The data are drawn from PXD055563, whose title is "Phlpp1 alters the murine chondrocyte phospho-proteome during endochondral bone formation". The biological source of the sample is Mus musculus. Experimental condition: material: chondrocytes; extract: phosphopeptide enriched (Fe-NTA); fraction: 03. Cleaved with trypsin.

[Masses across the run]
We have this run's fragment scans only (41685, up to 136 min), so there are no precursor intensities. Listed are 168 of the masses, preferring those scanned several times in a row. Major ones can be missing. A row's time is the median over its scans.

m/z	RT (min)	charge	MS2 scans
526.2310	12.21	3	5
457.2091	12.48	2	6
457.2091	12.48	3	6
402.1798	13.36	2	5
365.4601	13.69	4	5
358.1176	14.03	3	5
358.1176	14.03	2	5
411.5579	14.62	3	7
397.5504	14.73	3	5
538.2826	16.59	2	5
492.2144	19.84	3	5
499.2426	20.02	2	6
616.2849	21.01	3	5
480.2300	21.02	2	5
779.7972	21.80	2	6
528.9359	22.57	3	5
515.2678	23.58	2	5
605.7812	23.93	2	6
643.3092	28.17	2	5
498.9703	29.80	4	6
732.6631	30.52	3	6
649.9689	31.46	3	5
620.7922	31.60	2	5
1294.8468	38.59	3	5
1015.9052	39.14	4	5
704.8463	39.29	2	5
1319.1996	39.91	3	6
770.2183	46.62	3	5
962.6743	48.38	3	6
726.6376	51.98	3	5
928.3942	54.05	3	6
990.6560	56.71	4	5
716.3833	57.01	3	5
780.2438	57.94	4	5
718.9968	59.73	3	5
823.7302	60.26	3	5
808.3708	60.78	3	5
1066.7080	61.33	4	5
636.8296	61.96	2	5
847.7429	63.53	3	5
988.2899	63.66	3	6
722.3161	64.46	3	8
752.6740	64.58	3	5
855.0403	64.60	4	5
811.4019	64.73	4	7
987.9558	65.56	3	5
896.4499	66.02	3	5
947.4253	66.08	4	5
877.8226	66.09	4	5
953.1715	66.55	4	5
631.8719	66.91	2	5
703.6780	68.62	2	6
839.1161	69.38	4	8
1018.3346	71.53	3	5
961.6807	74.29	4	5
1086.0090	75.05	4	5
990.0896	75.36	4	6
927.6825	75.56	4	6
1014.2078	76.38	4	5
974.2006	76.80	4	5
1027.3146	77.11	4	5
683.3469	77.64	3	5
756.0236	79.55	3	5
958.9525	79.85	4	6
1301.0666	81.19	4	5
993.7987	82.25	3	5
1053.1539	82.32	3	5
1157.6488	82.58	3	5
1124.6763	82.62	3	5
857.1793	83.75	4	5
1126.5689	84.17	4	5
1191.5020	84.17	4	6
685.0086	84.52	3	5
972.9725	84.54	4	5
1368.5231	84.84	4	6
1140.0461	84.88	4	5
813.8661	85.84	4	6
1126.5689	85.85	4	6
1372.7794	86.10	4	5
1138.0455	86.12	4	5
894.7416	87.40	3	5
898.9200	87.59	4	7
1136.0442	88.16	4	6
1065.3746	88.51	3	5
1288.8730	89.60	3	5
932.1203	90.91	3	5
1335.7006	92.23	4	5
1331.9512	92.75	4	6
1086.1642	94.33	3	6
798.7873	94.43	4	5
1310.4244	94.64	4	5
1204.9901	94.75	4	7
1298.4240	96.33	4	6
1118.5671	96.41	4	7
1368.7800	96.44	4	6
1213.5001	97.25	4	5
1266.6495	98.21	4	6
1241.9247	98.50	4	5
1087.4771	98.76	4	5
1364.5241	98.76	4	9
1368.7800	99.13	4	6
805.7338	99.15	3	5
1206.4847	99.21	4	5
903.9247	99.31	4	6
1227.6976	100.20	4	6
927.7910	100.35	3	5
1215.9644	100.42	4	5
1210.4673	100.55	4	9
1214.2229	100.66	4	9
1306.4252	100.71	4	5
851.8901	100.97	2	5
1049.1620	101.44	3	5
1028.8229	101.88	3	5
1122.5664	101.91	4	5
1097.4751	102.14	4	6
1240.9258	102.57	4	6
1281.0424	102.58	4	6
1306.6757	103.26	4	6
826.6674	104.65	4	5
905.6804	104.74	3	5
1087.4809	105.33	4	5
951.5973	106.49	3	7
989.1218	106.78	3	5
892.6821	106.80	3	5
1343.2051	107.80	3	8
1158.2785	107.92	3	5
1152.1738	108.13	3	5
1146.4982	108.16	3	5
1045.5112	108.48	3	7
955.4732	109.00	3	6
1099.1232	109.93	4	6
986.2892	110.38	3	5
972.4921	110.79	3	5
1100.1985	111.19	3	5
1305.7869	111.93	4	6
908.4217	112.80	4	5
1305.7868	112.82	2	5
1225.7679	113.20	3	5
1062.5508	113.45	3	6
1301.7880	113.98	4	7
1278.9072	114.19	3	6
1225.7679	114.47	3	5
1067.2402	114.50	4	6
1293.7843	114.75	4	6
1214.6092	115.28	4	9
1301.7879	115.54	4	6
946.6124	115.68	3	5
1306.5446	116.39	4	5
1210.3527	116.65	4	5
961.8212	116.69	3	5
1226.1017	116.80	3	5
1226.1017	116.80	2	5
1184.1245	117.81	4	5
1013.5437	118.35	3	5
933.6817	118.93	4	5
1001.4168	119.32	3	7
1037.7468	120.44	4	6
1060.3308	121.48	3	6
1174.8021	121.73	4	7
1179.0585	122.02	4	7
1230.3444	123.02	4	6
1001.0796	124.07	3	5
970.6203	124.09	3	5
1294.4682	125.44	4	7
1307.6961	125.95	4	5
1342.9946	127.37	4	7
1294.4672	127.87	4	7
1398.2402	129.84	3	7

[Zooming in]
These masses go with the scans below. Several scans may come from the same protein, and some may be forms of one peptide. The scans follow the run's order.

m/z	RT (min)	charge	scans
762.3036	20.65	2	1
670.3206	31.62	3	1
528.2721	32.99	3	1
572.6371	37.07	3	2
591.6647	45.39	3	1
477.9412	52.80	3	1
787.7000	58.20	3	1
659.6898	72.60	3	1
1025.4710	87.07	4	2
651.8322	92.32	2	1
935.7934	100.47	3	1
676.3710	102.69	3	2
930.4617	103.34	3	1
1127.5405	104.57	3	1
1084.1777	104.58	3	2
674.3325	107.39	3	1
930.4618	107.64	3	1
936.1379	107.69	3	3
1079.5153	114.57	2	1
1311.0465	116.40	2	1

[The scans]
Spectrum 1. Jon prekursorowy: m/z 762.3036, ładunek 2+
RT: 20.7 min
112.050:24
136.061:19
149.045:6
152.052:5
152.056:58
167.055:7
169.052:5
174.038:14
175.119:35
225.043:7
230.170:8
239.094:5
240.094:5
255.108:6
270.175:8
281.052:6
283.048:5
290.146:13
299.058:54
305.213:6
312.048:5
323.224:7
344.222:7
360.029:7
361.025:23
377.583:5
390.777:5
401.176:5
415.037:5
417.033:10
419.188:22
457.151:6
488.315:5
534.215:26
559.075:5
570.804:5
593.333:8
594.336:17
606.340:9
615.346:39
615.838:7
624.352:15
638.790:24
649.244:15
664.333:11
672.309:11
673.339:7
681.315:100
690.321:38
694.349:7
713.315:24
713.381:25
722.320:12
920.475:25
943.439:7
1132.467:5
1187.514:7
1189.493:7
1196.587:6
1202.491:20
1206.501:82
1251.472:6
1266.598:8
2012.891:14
Peak identities: 175.119 (y(1)), 290.146 (y(2)), 305.213 (whole tag), 401.176 (y(3)-H2O), 419.188 (y(3)), 534.215 (y(4)), 649.244 (y(5)), 694.349 (b(3)), 713.315 (p-H3PO4^2)
Candidates, best first:
  (tmtpro)-M(ox)QNT(ph)DDEDR (confidence 0.90)
Source protein: RNA polymerase-associated protein LEO1 (Leo1, Q5XJE5)

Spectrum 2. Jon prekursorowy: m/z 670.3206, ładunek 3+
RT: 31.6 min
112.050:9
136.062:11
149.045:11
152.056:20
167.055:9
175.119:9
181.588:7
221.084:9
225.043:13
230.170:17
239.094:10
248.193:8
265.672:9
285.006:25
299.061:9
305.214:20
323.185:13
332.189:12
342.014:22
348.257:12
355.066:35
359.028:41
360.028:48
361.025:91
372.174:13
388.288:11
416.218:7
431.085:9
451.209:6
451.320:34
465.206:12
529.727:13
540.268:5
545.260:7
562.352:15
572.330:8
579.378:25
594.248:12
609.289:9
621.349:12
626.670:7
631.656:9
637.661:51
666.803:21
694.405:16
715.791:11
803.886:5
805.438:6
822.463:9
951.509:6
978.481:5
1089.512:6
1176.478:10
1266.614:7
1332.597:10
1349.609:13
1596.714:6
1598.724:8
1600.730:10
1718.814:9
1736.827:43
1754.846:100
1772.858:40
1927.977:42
Peak identities: 265.672 (b(2)-H3PO4^2), 305.214 (whole tag), 323.185 (b(3)-H3PO4^2), 372.174 (b(3)^2), 416.218 (b(5)-H3PO4^2), 451.320 (y(1)), 465.206 (b(5)^2), 529.727 (b(6)^2), 545.260 (b(7)-H3PO4^2), 562.352 (y(2)-NH3), 579.378 (y(2)), 594.248 (b(7)^2), 609.289 (b(8)-H3PO4^2), 637.661 (p-H3PO4^3), 666.803 (b(9)-H3PO4^2), 694.405 (y(3)), 715.791 (b(9)^2), 805.438 (y(4)-NH3), 822.463 (y(4)), 951.509 (y(5)), 1089.512 (b(7)-H3PO4), 1266.614 (y(8)), 1332.597 (b(9)-H3PO4)
Candidates, best first:
  (tmtpro)-RS(ph)DGEEEQDQK(tmtpro) (confidence 0.99)
Source protein: RNA polymerase-associated protein LEO1 (Leo1, Q5XJE5)

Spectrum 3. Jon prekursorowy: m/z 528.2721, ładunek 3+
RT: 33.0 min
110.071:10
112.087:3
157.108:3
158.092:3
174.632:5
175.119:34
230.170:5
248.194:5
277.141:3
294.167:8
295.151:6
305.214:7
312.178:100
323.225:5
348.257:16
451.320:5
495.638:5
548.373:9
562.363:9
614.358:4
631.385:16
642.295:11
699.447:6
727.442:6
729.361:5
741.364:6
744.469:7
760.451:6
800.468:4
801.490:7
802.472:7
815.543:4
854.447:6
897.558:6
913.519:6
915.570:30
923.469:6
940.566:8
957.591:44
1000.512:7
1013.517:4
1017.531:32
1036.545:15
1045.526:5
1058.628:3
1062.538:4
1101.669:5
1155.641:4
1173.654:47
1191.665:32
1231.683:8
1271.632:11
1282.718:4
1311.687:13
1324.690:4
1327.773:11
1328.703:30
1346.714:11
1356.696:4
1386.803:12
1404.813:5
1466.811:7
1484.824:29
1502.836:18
Peak identities: 110.071 (imm(H)), 112.087 (imm(R-NH3)), 157.108 (y(1)-H2O), 158.092 (y(1)-NH3), 175.119 (y(1)), 294.167 (y(2)-H2O), 295.151 (y(2)-NH3), 305.214 (whole tag), 312.178 (y(2)), 562.363 (b(2)), 631.385 (b(3)-H3PO4), 642.295 (y(5)), 729.361 (b(3)), 741.364 (y(6)), 744.469 (b(4)-H3PO4), 854.447 (y(7)), 923.469 (y(8)-H3PO4), 1058.628 (b(7)-H3PO4), 1173.654 (b(8)-H3PO4), 1271.632 (b(8))
Candidates, best first:
  (tmtpro)-TRS(ph)LVSQDHR (confidence 0.98)
Source protein: Rho guanine nucleotide exchange factor 10 (Arhgef10, Q8C033)

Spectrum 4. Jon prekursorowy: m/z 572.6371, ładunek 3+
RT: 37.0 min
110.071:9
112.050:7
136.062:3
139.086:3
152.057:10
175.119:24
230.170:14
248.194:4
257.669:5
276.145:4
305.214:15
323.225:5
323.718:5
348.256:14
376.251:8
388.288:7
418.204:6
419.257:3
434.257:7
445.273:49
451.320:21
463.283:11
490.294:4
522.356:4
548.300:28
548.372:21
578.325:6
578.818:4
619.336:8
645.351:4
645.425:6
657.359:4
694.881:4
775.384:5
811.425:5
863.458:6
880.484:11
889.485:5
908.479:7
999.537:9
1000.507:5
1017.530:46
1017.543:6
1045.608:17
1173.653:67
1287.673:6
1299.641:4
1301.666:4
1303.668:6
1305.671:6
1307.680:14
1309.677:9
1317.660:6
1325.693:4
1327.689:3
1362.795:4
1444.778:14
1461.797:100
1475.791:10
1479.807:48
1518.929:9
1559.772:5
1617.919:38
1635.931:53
Peak identities: 175.119 (y(1)), 305.214 (whole tag), 348.256 (a(1)), 376.251 (b(1)), 418.204 (y(3)), 445.273 (b(2)-H3PO4), 578.325 (y(7)-H2O^2), 578.818 (y(7)-NH3^2), 999.537 (int(PPK(tmtpro)EQD)), 1173.653 (y(7))
Candidates, best first:
  (tmtpro)-AS(ph)PPK(tmtpro)EQDR (confidence 0.40)
  other (confidence 0.60)
Source protein: Cell division control protein 6 homolog (Cdc6, O89033), if the peptide is right

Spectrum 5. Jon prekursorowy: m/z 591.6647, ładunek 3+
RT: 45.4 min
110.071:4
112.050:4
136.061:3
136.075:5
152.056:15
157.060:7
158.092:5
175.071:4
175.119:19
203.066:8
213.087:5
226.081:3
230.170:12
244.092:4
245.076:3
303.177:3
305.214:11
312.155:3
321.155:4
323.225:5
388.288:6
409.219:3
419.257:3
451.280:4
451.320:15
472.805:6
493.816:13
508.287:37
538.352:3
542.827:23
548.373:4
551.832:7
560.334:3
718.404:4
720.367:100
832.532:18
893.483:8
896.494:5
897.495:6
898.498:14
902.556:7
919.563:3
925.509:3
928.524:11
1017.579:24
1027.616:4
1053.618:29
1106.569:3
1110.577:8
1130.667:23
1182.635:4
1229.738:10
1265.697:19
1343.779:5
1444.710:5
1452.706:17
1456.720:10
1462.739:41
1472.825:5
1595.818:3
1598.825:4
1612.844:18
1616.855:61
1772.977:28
Peak identities: 136.075 (imm(Y)), 158.092 (y(1)-NH3), 175.119 (y(1)), 305.214 (whole tag), 312.155 (int(PDV)), 321.155 (y(2)-NH3), 409.219 (y(3)), 419.257 (b(1)), 508.287 (y(4)), 718.404 (b(8)^2), 720.367 (y(6)), 1053.618 (b(4)), 1265.697 (b(6)), 1772.977 (p)
Candidates, best first:
  (tmtpro)-NSK(tmtpro)DPDVAYR (confidence 0.99)
Source protein: Collagen alpha-1(XI) chain (Col11a1, Q61245)

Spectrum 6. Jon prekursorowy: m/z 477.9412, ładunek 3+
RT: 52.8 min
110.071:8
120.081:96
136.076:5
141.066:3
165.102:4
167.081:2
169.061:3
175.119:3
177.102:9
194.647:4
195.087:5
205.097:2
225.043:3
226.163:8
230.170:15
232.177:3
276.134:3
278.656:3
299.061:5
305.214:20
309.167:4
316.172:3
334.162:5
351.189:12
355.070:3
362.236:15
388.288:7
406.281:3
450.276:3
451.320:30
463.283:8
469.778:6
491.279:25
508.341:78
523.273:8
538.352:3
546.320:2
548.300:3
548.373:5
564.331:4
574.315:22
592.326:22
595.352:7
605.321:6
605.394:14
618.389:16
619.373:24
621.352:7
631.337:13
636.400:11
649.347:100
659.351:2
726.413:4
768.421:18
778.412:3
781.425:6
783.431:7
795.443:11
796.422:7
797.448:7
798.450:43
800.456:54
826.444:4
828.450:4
Peak identities: 120.081 (imm(F)), 177.102 (int(GF-CO)), 205.097 (int(GF)), 226.163 (y(1)^2), 276.134 (int(FQ)), 305.214 (whole tag), 362.236 (b(1)), 451.320 (y(1)), 463.283 (a(2)), 491.279 (b(2)), 508.341 (y(2)), 564.331 (a(3)), 574.315 (b(3)-H2O), 592.326 (b(3)), 618.389 (y(3)-H2O), 619.373 (y(3)-NH3), 621.352 (a(4)), 631.337 (b(4)-H2O), 636.400 (y(3)), 649.347 (b(4)), 768.421 (a(5)), 778.412 (b(5)-H2O), 796.422 (b(5))
Candidates, best first:
  (tmtpro)-GETGFQGK(tmtpro) (confidence 0.99)
Source protein: Collagen alpha-1(XI) chain (Col11a1, Q61245) (or a close relative)

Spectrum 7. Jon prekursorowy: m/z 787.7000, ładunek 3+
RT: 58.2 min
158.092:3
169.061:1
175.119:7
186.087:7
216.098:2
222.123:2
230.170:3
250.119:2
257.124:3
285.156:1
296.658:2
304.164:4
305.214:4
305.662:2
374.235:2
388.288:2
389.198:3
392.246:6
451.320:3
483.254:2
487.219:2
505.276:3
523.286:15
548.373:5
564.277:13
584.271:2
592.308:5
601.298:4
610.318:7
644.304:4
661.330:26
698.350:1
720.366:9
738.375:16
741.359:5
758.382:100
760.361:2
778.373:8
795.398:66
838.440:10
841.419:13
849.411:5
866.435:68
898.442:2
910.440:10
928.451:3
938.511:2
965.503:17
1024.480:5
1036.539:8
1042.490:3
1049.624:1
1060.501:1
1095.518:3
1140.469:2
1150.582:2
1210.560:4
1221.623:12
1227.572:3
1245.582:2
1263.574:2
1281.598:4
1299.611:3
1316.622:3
Peak identities: 158.092 (y(1)-NH3), 175.119 (y(1)), 186.087 (int(QG)), 216.098 (int(SQ)), 257.124 (int(QGA)), 285.156 (int(VAN)), 304.164 (y(2)), 305.214 (whole tag), 392.246 (b(1)), 487.219 (int(PPYE)), 505.276 (b(2)-H2O), 523.286 (b(2)), 564.277 (y(4)), 584.271 (int(PPPYE)), 592.308 (b(3)-H2O), 610.318 (b(3)), 644.304 (y(5)-NH3), 661.330 (y(5)), 720.366 (b(4)-H2O), 738.375 (b(4)), 741.359 (y(6)-NH3), 758.382 (y(6)), 778.373 (b(5)-NH3), 795.398 (b(5)), 838.440 (a(6)), 841.419 (y(7)-H3PO4), 849.411 (b(6)-NH3), 866.435 (b(6)), 928.451 (y(8)-H3PO4), 965.503 (b(7)), 1036.539 (b(8)), 1042.490 (y(9)-H3PO4), 1140.469 (y(9)), 1150.582 (b(9)), 1221.623 (b(10)), 1227.572 (y(11)-H3PO4)
Candidates, best first:
  (tmtpro)-SMSQGAVANANST(ph)PPPYER (confidence 0.95)
Source protein: RNA-binding protein 14 (Rbm14, Q8C2Q3)

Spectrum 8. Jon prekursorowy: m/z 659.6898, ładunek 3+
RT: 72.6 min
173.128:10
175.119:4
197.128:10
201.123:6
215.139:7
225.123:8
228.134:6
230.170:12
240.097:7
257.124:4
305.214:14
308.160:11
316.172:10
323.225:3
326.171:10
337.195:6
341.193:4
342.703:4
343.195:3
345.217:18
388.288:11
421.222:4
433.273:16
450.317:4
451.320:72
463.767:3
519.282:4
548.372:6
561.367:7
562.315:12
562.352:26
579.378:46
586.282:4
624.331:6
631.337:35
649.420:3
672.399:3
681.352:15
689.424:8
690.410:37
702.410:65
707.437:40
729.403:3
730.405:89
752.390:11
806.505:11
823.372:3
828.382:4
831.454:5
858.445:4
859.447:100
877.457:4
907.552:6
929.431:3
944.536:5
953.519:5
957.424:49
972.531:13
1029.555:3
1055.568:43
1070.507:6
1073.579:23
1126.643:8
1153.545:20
Peak identities: 173.128 (int(TV-CO)), 197.128 (int(LT-H2O)), 201.123 (int(TV)), 215.139 (int(LT)), 228.134 (int(VQ)), 257.124 (int(QQ)), 305.214 (whole tag), 433.273 (b(1)), 451.320 (y(1)), 561.367 (y(2)-H2O), 562.315 (b(2)), 562.352 (y(2)-NH3), 579.378 (y(2)), 631.337 (b(3)-H3PO4), 689.424 (y(3)-H2O), 690.410 (y(3)-NH3), 707.437 (y(3)), 730.405 (b(4)-H3PO4), 806.505 (y(4)), 828.382 (b(4)), 859.447 (b(5)-H3PO4), 907.552 (y(5)), 929.431 (a(5)), 957.424 (b(5)), 972.531 (b(6)-H3PO4), 1070.507 (b(6)), 1073.579 (b(7)-H3PO4), 1153.545 (b(7)-H2O)
Candidates, best first:
  (tmtpro)-QES(ph)VELTVQQK(tmtpro) (confidence 0.99)
Source protein: FYVE, RhoGEF and PH domain-containing protein 1 (Fgd1, P52734)

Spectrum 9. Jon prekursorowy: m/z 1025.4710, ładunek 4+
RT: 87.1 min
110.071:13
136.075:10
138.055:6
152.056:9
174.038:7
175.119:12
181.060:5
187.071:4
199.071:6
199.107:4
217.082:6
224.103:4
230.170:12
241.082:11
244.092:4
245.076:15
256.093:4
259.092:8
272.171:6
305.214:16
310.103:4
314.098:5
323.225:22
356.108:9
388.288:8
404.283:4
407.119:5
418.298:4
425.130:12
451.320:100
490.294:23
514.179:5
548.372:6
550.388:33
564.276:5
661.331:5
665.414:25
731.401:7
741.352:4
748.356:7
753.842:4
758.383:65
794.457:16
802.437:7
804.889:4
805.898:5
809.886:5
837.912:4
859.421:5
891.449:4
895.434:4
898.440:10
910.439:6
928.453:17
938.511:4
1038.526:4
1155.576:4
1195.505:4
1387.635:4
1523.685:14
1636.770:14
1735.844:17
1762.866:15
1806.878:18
Peak identities: 136.075 (imm(Y)), 175.119 (y(1)), 305.214 (whole tag), 490.294 (b(2)), 564.276 (y(4)), 661.331 (y(5)), 731.401 (b(5)), 741.352 (y(6)-NH3), 758.383 (y(6)), 802.437 (b(6)), 928.453 (y(8)-H3PO4)
Candidates, best first:
  (tmtpro)-GQPGSAYDGTGQPSAAYLSM(ox)SQGAVANANS(ph)TPPPYER via the M+1 peak (confidence 0.60)
  (tmtpro)-GQPGSAYDGTGQPSAAYLSM(ox)SQGAVANANST(ph)PPPYER via the M+1 peak (confidence 0.10)
  (tmtpro)-GQPGSAY(ph)DGTGQPSAAYLSM(ox)SQGAVANANSTPPPYER via the M+1 peak (confidence 0.10)
  other (confidence 0.20)
Source protein: RNA-binding protein 14 (Rbm14, Q8C2Q3), if the peptide is right

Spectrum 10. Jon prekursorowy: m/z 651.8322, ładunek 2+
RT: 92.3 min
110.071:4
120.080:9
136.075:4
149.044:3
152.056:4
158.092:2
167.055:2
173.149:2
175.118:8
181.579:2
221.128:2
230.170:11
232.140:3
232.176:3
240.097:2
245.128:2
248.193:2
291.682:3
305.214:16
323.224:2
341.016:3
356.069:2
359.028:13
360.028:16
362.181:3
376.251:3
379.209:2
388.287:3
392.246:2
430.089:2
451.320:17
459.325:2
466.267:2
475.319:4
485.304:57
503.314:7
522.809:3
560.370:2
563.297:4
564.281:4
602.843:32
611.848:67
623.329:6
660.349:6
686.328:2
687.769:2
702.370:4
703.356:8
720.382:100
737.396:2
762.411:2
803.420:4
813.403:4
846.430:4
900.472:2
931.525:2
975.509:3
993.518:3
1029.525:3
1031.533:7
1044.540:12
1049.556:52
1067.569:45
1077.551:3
Peak identities: 120.080 (imm(F)), 158.092 (y(1)-NH3), 175.118 (y(1)), 232.140 (y(2)), 305.214 (whole tag), 362.181 (y(3)-NH3), 379.209 (y(3)), 485.304 (b(2)-H3PO4), 602.843 (p-H3PO4^2), 623.329 (y(5)), 703.356 (y(6)-NH3), 720.382 (y(6)), 803.420 (y(7)-H3PO4)
Candidates, best first:
  (tmtpro)-PT(ph)PPFFGR (confidence 0.99)
Source protein: RNA-binding protein 14 (Rbm14, Q8C2Q3)

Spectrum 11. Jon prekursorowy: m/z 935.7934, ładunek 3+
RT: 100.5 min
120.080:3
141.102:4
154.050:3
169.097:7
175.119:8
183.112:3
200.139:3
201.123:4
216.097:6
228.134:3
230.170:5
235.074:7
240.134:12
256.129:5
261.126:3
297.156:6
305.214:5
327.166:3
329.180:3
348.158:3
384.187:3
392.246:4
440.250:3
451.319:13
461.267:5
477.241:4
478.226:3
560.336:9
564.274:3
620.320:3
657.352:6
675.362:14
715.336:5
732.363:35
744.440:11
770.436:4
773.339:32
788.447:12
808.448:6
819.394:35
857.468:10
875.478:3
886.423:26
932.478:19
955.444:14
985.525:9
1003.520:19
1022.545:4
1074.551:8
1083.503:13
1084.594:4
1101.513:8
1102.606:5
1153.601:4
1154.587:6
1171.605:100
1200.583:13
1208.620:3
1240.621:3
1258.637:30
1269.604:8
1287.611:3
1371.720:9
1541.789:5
Peak identities: 141.102 (int(PA-CO)), 169.097 (int(PA)), 175.119 (y(1)), 183.112 (int(LS-H2O)), 200.139 (int(QV-CO)), 201.123 (int(LS)), 216.097 (int(SQ)), 228.134 (int(QV)), 235.074 (int(SM(ox))), 240.134 (int(PAA)), 256.129 (int(SPA)), 261.126 (int(M(ox)L)), 305.214 (whole tag), 327.166 (int(SPAA)), 329.180 (int(LSQ)), 348.158 (int(SM(ox)L)), 392.246 (b(1)), 440.250 (int(PAALS)), 461.267 (b(2)-H3PO4), 477.241 (y(4)), 560.336 (b(3)-H3PO4), 564.274 (y(5)), 675.362 (b(4)-H3PO4), 715.336 (y(7)-NH3), 732.363 (y(7)), 773.339 (b(4)), 788.447 (b(5)-H3PO4), 819.394 (y(8)), 875.478 (b(6)-H3PO4), 886.423 (b(5)), 932.478 (y(9)), 955.444 (b(6)-H2O), 1003.520 (y(10)), 1074.551 (y(11)), 1083.503 (b(7)-H2O), 1101.513 (b(7)), 1102.606 (b(8)-H3PO4), 1153.601 (y(12)-H2O), 1154.587 (y(12)-NH3), 1171.605 (y(12)), 1200.583 (b(8)), 1240.621 (y(13)-H2O), 1258.637 (y(13)), 1269.604 (b(9)-H2O), 1287.611 (b(9)), 1371.720 (y(14)), 1541.789 (y(16)-CH4SO)
Candidates, best first:
  (tmtpro)-SS(ph)VDLSQVSM(ox)LSPAALSPASSSQR (confidence 0.95)
Source protein: Transcription factor SPT20 homolog (Supt20h, Q7TT00)

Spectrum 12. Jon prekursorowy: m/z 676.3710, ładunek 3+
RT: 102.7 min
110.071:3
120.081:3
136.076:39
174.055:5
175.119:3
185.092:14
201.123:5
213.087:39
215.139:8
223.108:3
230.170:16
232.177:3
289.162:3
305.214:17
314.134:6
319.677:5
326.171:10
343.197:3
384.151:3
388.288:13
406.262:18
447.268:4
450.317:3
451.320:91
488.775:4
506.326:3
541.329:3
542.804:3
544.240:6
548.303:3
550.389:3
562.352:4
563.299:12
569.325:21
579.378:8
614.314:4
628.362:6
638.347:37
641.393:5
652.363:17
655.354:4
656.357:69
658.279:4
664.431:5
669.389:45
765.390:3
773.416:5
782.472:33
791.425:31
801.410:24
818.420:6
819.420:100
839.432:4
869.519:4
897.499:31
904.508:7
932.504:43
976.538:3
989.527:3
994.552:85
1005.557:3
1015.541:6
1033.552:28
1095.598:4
Peak identities: 136.076 (imm(Y)), 185.092 (int(PD-CO)), 213.087 (int(PD)), 215.139 (int(LT)), 305.214 (whole tag), 314.134 (int(TPD)), 326.171 (int(PDL)), 406.262 (b(1)), 451.320 (y(1)), 488.775 (y(5)-H2O^2), 541.329 (a(2)), 544.240 (int(PDLW(diox))), 548.303 (y(6)^2), 569.325 (b(2)), 628.362 (a(3)), 638.347 (b(3)-H2O), 652.363 (y(2)-NH3), 656.357 (b(3)), 669.389 (y(2)), 782.472 (y(3)), 791.425 (a(4)), 801.410 (b(4)-H2O), 819.420 (b(4)), 897.499 (y(4)), 904.508 (a(5)), 932.504 (b(5)), 976.538 (y(5)-H2O), 994.552 (y(5)), 1005.557 (a(6)), 1015.541 (b(6)-H2O), 1033.552 (b(6)), 1095.598 (y(6))
Candidates, best first:
  (tmtpro)-TYSYLTPDLW(diox)K(tmtpro) (confidence 0.90)
Source protein: Small ribosomal subunit protein uS5 (Rps2, P25444)

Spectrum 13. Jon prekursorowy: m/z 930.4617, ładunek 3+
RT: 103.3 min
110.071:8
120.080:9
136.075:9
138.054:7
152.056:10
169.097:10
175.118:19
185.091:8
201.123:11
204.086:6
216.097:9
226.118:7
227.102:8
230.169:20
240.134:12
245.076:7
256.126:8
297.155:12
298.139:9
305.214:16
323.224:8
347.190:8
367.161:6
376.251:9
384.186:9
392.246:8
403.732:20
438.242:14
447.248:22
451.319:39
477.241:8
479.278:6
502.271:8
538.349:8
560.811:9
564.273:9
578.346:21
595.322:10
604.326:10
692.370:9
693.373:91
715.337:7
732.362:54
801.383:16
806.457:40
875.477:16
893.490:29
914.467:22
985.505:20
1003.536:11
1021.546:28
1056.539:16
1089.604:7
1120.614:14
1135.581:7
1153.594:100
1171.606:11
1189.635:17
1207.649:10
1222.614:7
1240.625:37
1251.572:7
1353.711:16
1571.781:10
Against scan 11, the neutral mass is about 16.00 Da lighter. Recurring here: that scan's b(1), y(1), y(4), y(5) and y(7).
Peak identities: 169.097 (int(PA)), 175.118 (y(1)), 185.091 (int(SP)), 201.123 (int(LS)), 216.097 (int(SQ)), 240.134 (int(PAA)), 256.126 (int(SPA)), 305.214 (whole tag), 392.246 (b(1)), 477.241 (y(4)), 479.278 (b(2)), 564.273 (y(5)), 578.346 (b(3)), 693.373 (b(4)), 715.337 (y(7)-NH3), 732.362 (y(7)), 801.383 (y(8)-H3PO4), 806.457 (b(5)), 875.477 (b(6)-H2O), 893.490 (b(6)), 914.467 (y(9)-H3PO4), 985.505 (y(10)-H3PO4), 1003.536 (b(7)-H2O), 1021.546 (b(7)), 1056.539 (y(11)-H3PO4), 1120.614 (b(8)), 1153.594 (y(12)-H3PO4), 1189.635 (b(9)-H2O), 1207.649 (b(9)), 1240.625 (y(13)-H3PO4), 1251.572 (y(12)), 1353.711 (y(14)-H3PO4), 1571.781 (y(16)-H3PO4)
Candidates, best first:
  (tmtpro)-SSVDLSQVSMLSPAALS(ph)PASSSQR (confidence 0.99)
Source protein: Transcription factor SPT20 homolog (Supt20h, Q7TT00)

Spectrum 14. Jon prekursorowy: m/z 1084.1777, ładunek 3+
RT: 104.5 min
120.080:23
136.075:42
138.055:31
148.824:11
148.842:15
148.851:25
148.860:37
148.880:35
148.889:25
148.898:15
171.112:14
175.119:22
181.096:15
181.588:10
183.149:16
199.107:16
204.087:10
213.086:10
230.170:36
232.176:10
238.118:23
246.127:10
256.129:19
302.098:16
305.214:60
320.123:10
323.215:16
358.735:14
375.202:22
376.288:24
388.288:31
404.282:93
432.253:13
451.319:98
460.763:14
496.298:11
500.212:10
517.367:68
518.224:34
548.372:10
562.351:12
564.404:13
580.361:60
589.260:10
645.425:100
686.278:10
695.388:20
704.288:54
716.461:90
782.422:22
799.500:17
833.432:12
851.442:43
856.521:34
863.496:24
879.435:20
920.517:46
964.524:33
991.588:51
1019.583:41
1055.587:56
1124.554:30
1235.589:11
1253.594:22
Peak identities: 120.080 (imm(F)), 136.075 (imm(Y)), 171.112 (int(PT-CO)), 181.096 (int(PT-H2O)), 199.107 (int(PT)), 238.118 (int(PTG-H2O)), 256.129 (int(PTG)), 302.098 (int(DAD)), 305.214 (whole tag), 320.123 (int(GFD)), 376.288 (a(1)), 404.282 (b(1)), 451.319 (y(1)), 517.367 (b(2)), 518.224 (int(PTGFD)), 562.351 (y(2)-H2O), 580.361 (y(2)), 589.260 (int(PTGFDA)), 645.425 (b(3)), 695.388 (y(3)), 716.461 (b(4)), 782.422 (y(4)), 799.500 (b(5)-CH4SO), 851.442 (y(5)-H3PO4), 856.521 (b(6)-CH4SO), 863.496 (b(5)), 920.517 (b(6)), 964.524 (y(6)-H3PO4), 1019.583 (b(7)-CH4SO), 1124.554 (y(7)-H3PO4), 1253.594 (y(8)-H3PO4)
Candidates, best first:
  (tmtpro)-VLQAM(ox)GYPTGFDADIEC(cam)IS(ph)SDEK(tmtpro) (confidence 0.90)
  (tmtpro)-VLQAM(ox)GYPTGFDADIEC(cam)ISS(ph)DEK(tmtpro) (confidence 0.05)
Source protein: Spermatid perinuclear RNA-binding protein (Strbp, Q91WM1)

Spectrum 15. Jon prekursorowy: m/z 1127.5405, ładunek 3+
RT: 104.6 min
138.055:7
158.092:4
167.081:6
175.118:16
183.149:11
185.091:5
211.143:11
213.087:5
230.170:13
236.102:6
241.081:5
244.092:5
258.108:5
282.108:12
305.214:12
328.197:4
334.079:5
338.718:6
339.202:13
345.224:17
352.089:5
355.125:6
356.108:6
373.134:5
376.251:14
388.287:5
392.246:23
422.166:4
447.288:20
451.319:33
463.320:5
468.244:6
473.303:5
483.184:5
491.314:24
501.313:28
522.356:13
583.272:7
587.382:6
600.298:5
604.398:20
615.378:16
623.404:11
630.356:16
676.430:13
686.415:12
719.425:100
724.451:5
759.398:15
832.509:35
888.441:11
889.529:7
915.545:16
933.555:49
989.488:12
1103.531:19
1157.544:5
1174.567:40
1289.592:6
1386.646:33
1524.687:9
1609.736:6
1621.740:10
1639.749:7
Peak identities: 158.092 (y(1)-NH3), 167.081 (int(PS-H2O)), 175.118 (y(1)), 183.149 (int(PL-CO)), 185.091 (int(PS)), 211.143 (int(PL)), 213.087 (int(PD)), 244.092 (int(DQ)), 258.108 (int(QE)), 305.214 (whole tag), 328.197 (y(3)-NH3), 334.079 (int(PSS(ph)-H2O)), 339.202 (int(PLQ)), 345.224 (y(3)), 352.089 (int(PSS(ph))), 355.125 (int(QED-H2O)), 373.134 (int(QED)), 392.246 (b(1)), 463.320 (a(2)), 468.244 (int(PLQE)), 473.303 (b(2)-H2O), 491.314 (b(2)), 501.313 (y(5)), 583.272 (int(PLQED)), 604.398 (b(3)), 630.356 (y(6)), 719.425 (b(4)), 759.398 (y(7)), 832.509 (b(5)), 888.441 (y(8)), 915.545 (b(6)-H2O), 933.555 (b(6)), 989.488 (y(9)), 1103.531 (y(10)), 1157.544 (y(11)-NH3), 1174.567 (y(11)), 1289.592 (y(12)), 1386.646 (y(13)), 1639.749 (y(16)-H3PO4)
Candidates, best first:
  (tmtpro)-SVIDITPLQEDQPSS(ph)PDANTEEEGVGLR (confidence 0.85)
  (tmtpro)-SVIDITPLQEDQPS(ph)SPDANTEEEGVGLR (confidence 0.15)
Source protein: Rho guanine nucleotide exchange factor 10 (Arhgef10, Q8C033)

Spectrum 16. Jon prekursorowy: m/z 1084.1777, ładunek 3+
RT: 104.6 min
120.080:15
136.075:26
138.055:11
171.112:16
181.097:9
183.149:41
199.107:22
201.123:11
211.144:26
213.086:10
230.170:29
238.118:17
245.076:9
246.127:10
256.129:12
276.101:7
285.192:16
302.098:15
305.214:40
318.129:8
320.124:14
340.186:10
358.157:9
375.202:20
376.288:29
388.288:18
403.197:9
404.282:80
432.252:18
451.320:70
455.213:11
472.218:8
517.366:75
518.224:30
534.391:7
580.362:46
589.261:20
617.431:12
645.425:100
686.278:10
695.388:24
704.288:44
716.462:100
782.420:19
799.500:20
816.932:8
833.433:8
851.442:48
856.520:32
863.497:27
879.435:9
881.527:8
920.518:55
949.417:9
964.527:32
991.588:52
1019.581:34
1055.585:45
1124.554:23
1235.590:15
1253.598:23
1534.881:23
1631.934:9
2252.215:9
The same precursor as scan 14 and at about the same time. The peaks in common include that scan's b(3), b(4), b(5), b(6), y(1), y(2), y(3) and y(4).
Peak identities: 120.080 (imm(F)), 136.075 (imm(Y)), 171.112 (int(PT-CO)), 181.097 (int(PT-H2O)), 199.107 (int(PT)), 238.118 (int(PTG-H2O)), 245.076 (int(DE)), 256.129 (int(PTG)), 276.101 (int(AM(ox)G)), 302.098 (int(DAD)), 305.214 (whole tag), 320.124 (int(GFD)), 376.288 (a(1)), 403.197 (int(PTGF)), 404.282 (b(1)), 451.320 (y(1)), 517.366 (b(2)), 518.224 (int(PTGFD)), 580.362 (y(2)), 589.261 (int(PTGFDA)), 617.431 (a(3)), 645.425 (b(3)), 695.388 (y(3)), 716.462 (b(4)), 782.420 (y(4)), 799.500 (b(5)-CH4SO), 851.442 (y(5)-H3PO4), 856.520 (b(6)-CH4SO), 863.497 (b(5)), 920.518 (b(6)), 949.417 (y(5)), 964.527 (y(6)-H3PO4), 1019.581 (b(7)-CH4SO), 1124.554 (y(7)-H3PO4), 1253.598 (y(8)-H3PO4)
Candidates, best first:
  (tmtpro)-VLQAM(ox)GYPTGFDADIEC(cam)IS(ph)SDEK(tmtpro) (confidence 0.95)
Source protein: Spermatid perinuclear RNA-binding protein (Strbp, Q91WM1)

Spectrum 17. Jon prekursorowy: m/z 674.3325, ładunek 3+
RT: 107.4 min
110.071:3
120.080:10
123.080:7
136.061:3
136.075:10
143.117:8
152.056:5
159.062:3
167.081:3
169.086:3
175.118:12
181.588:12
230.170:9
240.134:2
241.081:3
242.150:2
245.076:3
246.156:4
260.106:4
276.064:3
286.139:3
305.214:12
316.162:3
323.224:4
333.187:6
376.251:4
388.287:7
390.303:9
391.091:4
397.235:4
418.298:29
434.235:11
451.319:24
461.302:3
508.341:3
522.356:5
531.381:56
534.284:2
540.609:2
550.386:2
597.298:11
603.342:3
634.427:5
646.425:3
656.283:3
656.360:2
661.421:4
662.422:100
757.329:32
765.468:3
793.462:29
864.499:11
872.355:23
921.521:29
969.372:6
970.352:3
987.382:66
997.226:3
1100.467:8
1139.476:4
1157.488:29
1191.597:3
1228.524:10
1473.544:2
Peak identities: 136.075 (imm(Y)), 175.118 (y(1)), 242.150 (int(AGI)), 246.156 (y(2)), 260.106 (int(MAG)), 276.064 (int(DC(cam))), 286.139 (int(GID)), 305.214 (whole tag), 316.162 (y(3)-NH3), 333.187 (y(3)), 390.303 (a(1)), 391.091 (int(DDC(cam))), 418.298 (b(1)), 434.235 (y(4)), 531.381 (b(2)), 597.298 (y(5)), 634.427 (a(3)), 662.422 (b(3)), 757.329 (y(6)), 765.468 (a(4)), 793.462 (b(4)), 864.499 (b(5)), 872.355 (y(7)), 921.521 (b(6)), 969.372 (y(8)-H2O), 970.352 (y(8)-NH3), 987.382 (y(8)), 1100.467 (y(9)), 1139.476 (y(10)-H2O), 1157.488 (y(10)), 1228.524 (y(11))
Candidates, best first:
  (tmtpro)-LLMMAGIDDC(cam)YTSAR (confidence 0.99)
Source protein: Small ribosomal subunit protein uS5 (Rps2, P25444)

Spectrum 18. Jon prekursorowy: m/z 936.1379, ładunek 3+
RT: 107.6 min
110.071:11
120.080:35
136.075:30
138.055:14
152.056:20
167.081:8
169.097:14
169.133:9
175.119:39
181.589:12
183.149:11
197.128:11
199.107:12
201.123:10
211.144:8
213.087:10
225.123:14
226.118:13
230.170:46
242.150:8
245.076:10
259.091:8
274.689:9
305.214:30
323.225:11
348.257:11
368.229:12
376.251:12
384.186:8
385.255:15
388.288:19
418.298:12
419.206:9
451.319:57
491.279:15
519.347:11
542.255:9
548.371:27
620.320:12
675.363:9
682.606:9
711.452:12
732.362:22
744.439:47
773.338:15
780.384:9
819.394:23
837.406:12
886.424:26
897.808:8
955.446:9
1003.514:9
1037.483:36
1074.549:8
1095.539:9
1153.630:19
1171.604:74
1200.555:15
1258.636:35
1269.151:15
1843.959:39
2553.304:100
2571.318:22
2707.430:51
Peak identities: 175.119 (y(1)), 305.214 (whole tag), 675.363 (b(4)-H3PO4), 732.362 (y(7)), 773.338 (b(4)), 819.394 (y(8)), 886.424 (b(5)), 955.446 (b(6)-H2O), 1003.514 (y(10)), 1074.549 (y(11)), 1171.604 (y(12)), 1258.636 (y(13))
Candidates, best first:
  (tmtpro)-SS(ph)VDLSQVSM(ox)LSPAALSPASSSQR via the M+1 peak (confidence 0.50)
  (tmtpro)-S(ph)SVDLSQVSM(ox)LSPAALSPASSSQR via the M+1 peak (confidence 0.40)
Source protein: Transcription factor SPT20 homolog (Supt20h, Q7TT00)

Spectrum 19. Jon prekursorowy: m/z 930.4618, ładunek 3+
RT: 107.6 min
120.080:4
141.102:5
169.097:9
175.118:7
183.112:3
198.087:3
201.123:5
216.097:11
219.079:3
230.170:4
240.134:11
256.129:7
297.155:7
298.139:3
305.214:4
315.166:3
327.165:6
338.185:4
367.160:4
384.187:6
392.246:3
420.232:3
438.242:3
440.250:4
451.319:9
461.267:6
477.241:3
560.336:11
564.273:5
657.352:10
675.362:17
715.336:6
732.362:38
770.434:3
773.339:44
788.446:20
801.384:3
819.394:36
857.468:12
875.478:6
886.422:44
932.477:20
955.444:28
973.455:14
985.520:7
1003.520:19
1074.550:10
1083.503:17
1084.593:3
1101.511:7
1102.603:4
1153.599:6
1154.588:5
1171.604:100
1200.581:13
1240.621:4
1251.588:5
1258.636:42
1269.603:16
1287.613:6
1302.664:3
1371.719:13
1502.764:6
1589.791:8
The same precursor as scan 13, but 4 min later. A modification may sit on another residue here, which would move the fragments between the two sites. Recurring here: that scan's b(1), y(1), y(4), y(5) and y(7).
Peak identities: 141.102 (int(PA-CO)), 169.097 (int(PA)), 175.118 (y(1)), 183.112 (int(LS-H2O)), 198.087 (int(SQ-H2O)), 201.123 (int(LS)), 216.097 (int(SQ)), 219.079 (int(SM)), 240.134 (int(PAA)), 256.129 (int(SPA)), 297.155 (int(SQV-H2O)), 305.214 (whole tag), 315.166 (int(SQV)), 327.165 (int(SPAA)), 392.246 (b(1)), 440.250 (int(PAALS)), 461.267 (b(2)-H3PO4), 477.241 (y(4)), 560.336 (b(3)-H3PO4), 564.273 (y(5)), 675.362 (b(4)-H3PO4), 715.336 (y(7)-NH3), 732.362 (y(7)), 773.339 (b(4)), 788.446 (b(5)-H3PO4), 801.384 (y(8)-H2O), 819.394 (y(8)), 875.478 (b(6)-H3PO4), 886.422 (b(5)), 932.477 (y(9)), 955.444 (b(6)-H2O), 973.455 (b(6)), 1003.520 (y(10)), 1074.550 (y(11)), 1083.503 (b(7)-H2O), 1101.511 (b(7)), 1102.603 (b(8)-H3PO4), 1153.599 (y(12)-H2O), 1171.604 (y(12)), 1200.581 (b(8)), 1240.621 (y(13)-H2O), 1258.636 (y(13)), 1269.603 (b(9)-H2O), 1287.613 (b(9)), 1371.719 (y(14)), 1502.764 (y(15)), 1589.791 (y(16))
Candidates, best first:
  (tmtpro)-SS(ph)VDLSQVSMLSPAALSPASSSQR (confidence 0.98)
Source protein: Transcription factor SPT20 homolog (Supt20h, Q7TT00)

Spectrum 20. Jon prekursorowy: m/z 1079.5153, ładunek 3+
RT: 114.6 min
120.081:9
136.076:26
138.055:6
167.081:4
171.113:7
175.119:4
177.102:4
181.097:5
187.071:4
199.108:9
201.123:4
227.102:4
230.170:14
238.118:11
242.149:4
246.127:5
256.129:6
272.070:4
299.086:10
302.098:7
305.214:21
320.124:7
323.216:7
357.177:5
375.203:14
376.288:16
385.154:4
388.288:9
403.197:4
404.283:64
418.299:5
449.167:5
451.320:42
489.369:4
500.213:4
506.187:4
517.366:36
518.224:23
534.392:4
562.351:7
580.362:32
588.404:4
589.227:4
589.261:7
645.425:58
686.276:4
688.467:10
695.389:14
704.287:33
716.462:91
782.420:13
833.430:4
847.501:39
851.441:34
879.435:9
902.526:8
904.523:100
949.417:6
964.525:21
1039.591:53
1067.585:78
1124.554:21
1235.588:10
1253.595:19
Peak identities: 120.081 (imm(F)), 136.076 (imm(Y)), 171.113 (int(PT-CO)), 181.097 (int(PT-H2O)), 187.071 (int(DA)), 199.108 (int(PT)), 238.118 (int(PTG-H2O)), 242.149 (int(LQ)), 256.129 (int(PTG)), 302.098 (int(DAD)), 305.214 (whole tag), 320.124 (int(GFD)), 376.288 (a(1)), 403.197 (int(PTGF)), 404.283 (b(1)), 449.167 (int(FDAD)), 451.320 (y(1)), 489.369 (a(2)), 517.366 (b(2)), 518.224 (int(PTGFD)), 562.351 (y(2)-H2O), 580.362 (y(2)), 589.261 (int(PTGFDA)), 645.425 (b(3)), 688.467 (a(4)), 695.389 (y(3)), 716.462 (b(4)), 782.420 (y(4)), 847.501 (b(5)), 851.441 (y(5)-H3PO4), 904.523 (b(6)), 949.417 (y(5)), 964.525 (y(6)-H3PO4), 1039.591 (a(7)), 1067.585 (b(7)), 1124.554 (y(7)-H3PO4), 1253.595 (y(8)-H3PO4)
Candidates, best first:
  (tmtpro)-VLQAMGYPTGFDADIEC(cam)IS(ph)SDEK(tmtpro) via the M+2 peak (confidence 0.98)
Source protein: Spermatid perinuclear RNA-binding protein (Strbp, Q91WM1)

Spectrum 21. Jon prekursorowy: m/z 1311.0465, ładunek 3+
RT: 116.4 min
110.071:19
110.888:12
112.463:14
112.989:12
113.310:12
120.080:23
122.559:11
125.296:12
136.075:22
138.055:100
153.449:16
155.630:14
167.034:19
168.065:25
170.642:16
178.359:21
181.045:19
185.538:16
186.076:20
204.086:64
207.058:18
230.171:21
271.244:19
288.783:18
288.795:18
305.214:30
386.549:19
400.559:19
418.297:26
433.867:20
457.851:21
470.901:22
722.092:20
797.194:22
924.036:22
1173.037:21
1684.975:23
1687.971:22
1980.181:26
Peak identities: no ion series assigned
Candidates, best first: unidentified

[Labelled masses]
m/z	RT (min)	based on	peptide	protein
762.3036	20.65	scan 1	(tmtpro)-M(ox)QNT(ph)DDEDR	Leo1
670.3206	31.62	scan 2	(tmtpro)-RS(ph)DGEEEQDQK(tmtpro)	Leo1
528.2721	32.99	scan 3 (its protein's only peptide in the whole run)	(tmtpro)-TRS(ph)LVSQDHR	Arhgef10 (rests on one peptide)
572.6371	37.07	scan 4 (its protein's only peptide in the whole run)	(tmtpro)-AS(ph)PPK(tmtpro)EQDR (only a guess)	Cdc6, if the peptide is right (rests on one peptide)
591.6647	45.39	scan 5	(tmtpro)-NSK(tmtpro)DPDVAYR	Col11a1
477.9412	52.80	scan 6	(tmtpro)-GETGFQGK(tmtpro)	Col11a1 (or a close relative)
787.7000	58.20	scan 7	(tmtpro)-SMSQGAVANANST(ph)PPPYER	Rbm14
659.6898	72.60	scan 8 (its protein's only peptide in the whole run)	(tmtpro)-QES(ph)VELTVQQK(tmtpro)	Fgd1 (rests on one peptide)
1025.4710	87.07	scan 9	(tmtpro)-GQPGSAYDGTGQPSAAYLSM(ox)SQGAVANANS(ph)TPPPYER via the M+1 peak (uncertain)	Rbm14, if the peptide is right
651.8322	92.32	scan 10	(tmtpro)-PT(ph)PPFFGR	Rbm14
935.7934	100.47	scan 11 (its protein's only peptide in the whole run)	(tmtpro)-SS(ph)VDLSQVSM(ox)LSPAALSPASSSQR	Supt20h (rests on one peptide)
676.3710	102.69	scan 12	(tmtpro)-TYSYLTPDLW(diox)K(tmtpro)	Rps2
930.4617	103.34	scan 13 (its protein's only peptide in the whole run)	(tmtpro)-SSVDLSQVSMLSPAALS(ph)PASSSQR	Supt20h (rests on one peptide)
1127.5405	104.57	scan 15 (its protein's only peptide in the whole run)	(tmtpro)-SVIDITPLQEDQPSS(ph)PDANTEEEGVGLR (site uncertain)	Arhgef10 (rests on one peptide)
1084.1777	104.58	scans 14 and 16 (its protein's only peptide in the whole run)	(tmtpro)-VLQAM(ox)GYPTGFDADIEC(cam)IS(ph)SDEK(tmtpro)	Strbp (rests on one peptide)
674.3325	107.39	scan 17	(tmtpro)-LLMMAGIDDC(cam)YTSAR	Rps2
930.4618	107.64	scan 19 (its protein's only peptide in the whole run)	(tmtpro)-SS(ph)VDLSQVSMLSPAALSPASSSQR	Supt20h (rests on one peptide)
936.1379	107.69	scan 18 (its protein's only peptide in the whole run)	(tmtpro)-SS(ph)VDLSQVSM(ox)LSPAALSPASSSQR via the M+1 peak (site uncertain)	Supt20h (rests on one peptide)
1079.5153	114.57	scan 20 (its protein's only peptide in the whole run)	(tmtpro)-VLQAMGYPTGFDADIEC(cam)IS(ph)SDEK(tmtpro) via the M+2 peak	Strbp (rests on one peptide)
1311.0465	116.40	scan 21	unknown	-

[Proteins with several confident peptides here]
- Scans 1 and 2: 2 peptides of RNA polymerase-associated protein LEO1 (Leo1, Q5XJE5). These scans cover residues 186-194 and 261-271 of its 667 residues.
- Scans 3 and 15: 2 peptides of Rho guanine nucleotide exchange factor 10 (Arhgef10, Q8C033). These scans cover residues 94-121 and 353-362 of its 1345 residues.
- Scans 5 and 6: 2 peptides of Collagen alpha-1(XI) chain (Col11a1, Q61245). These scans cover residues 65-74 and 950-957 of its 1804 residues. 1 of the peptides could also come from a close relative.
- Scans 7 and 10: 2 peptides of RNA-binding protein 14 (Rbm14, Q8C2Q3). These scans cover residues 205-212 and 560-578 of its 669 residues. Scan 9 may belong here too.
- Scans 12 and 17: 2 peptides of Small ribosomal subunit protein uS5 (Rps2, P25444). These scans cover residues 213-227 and 247-257 of its 293 residues.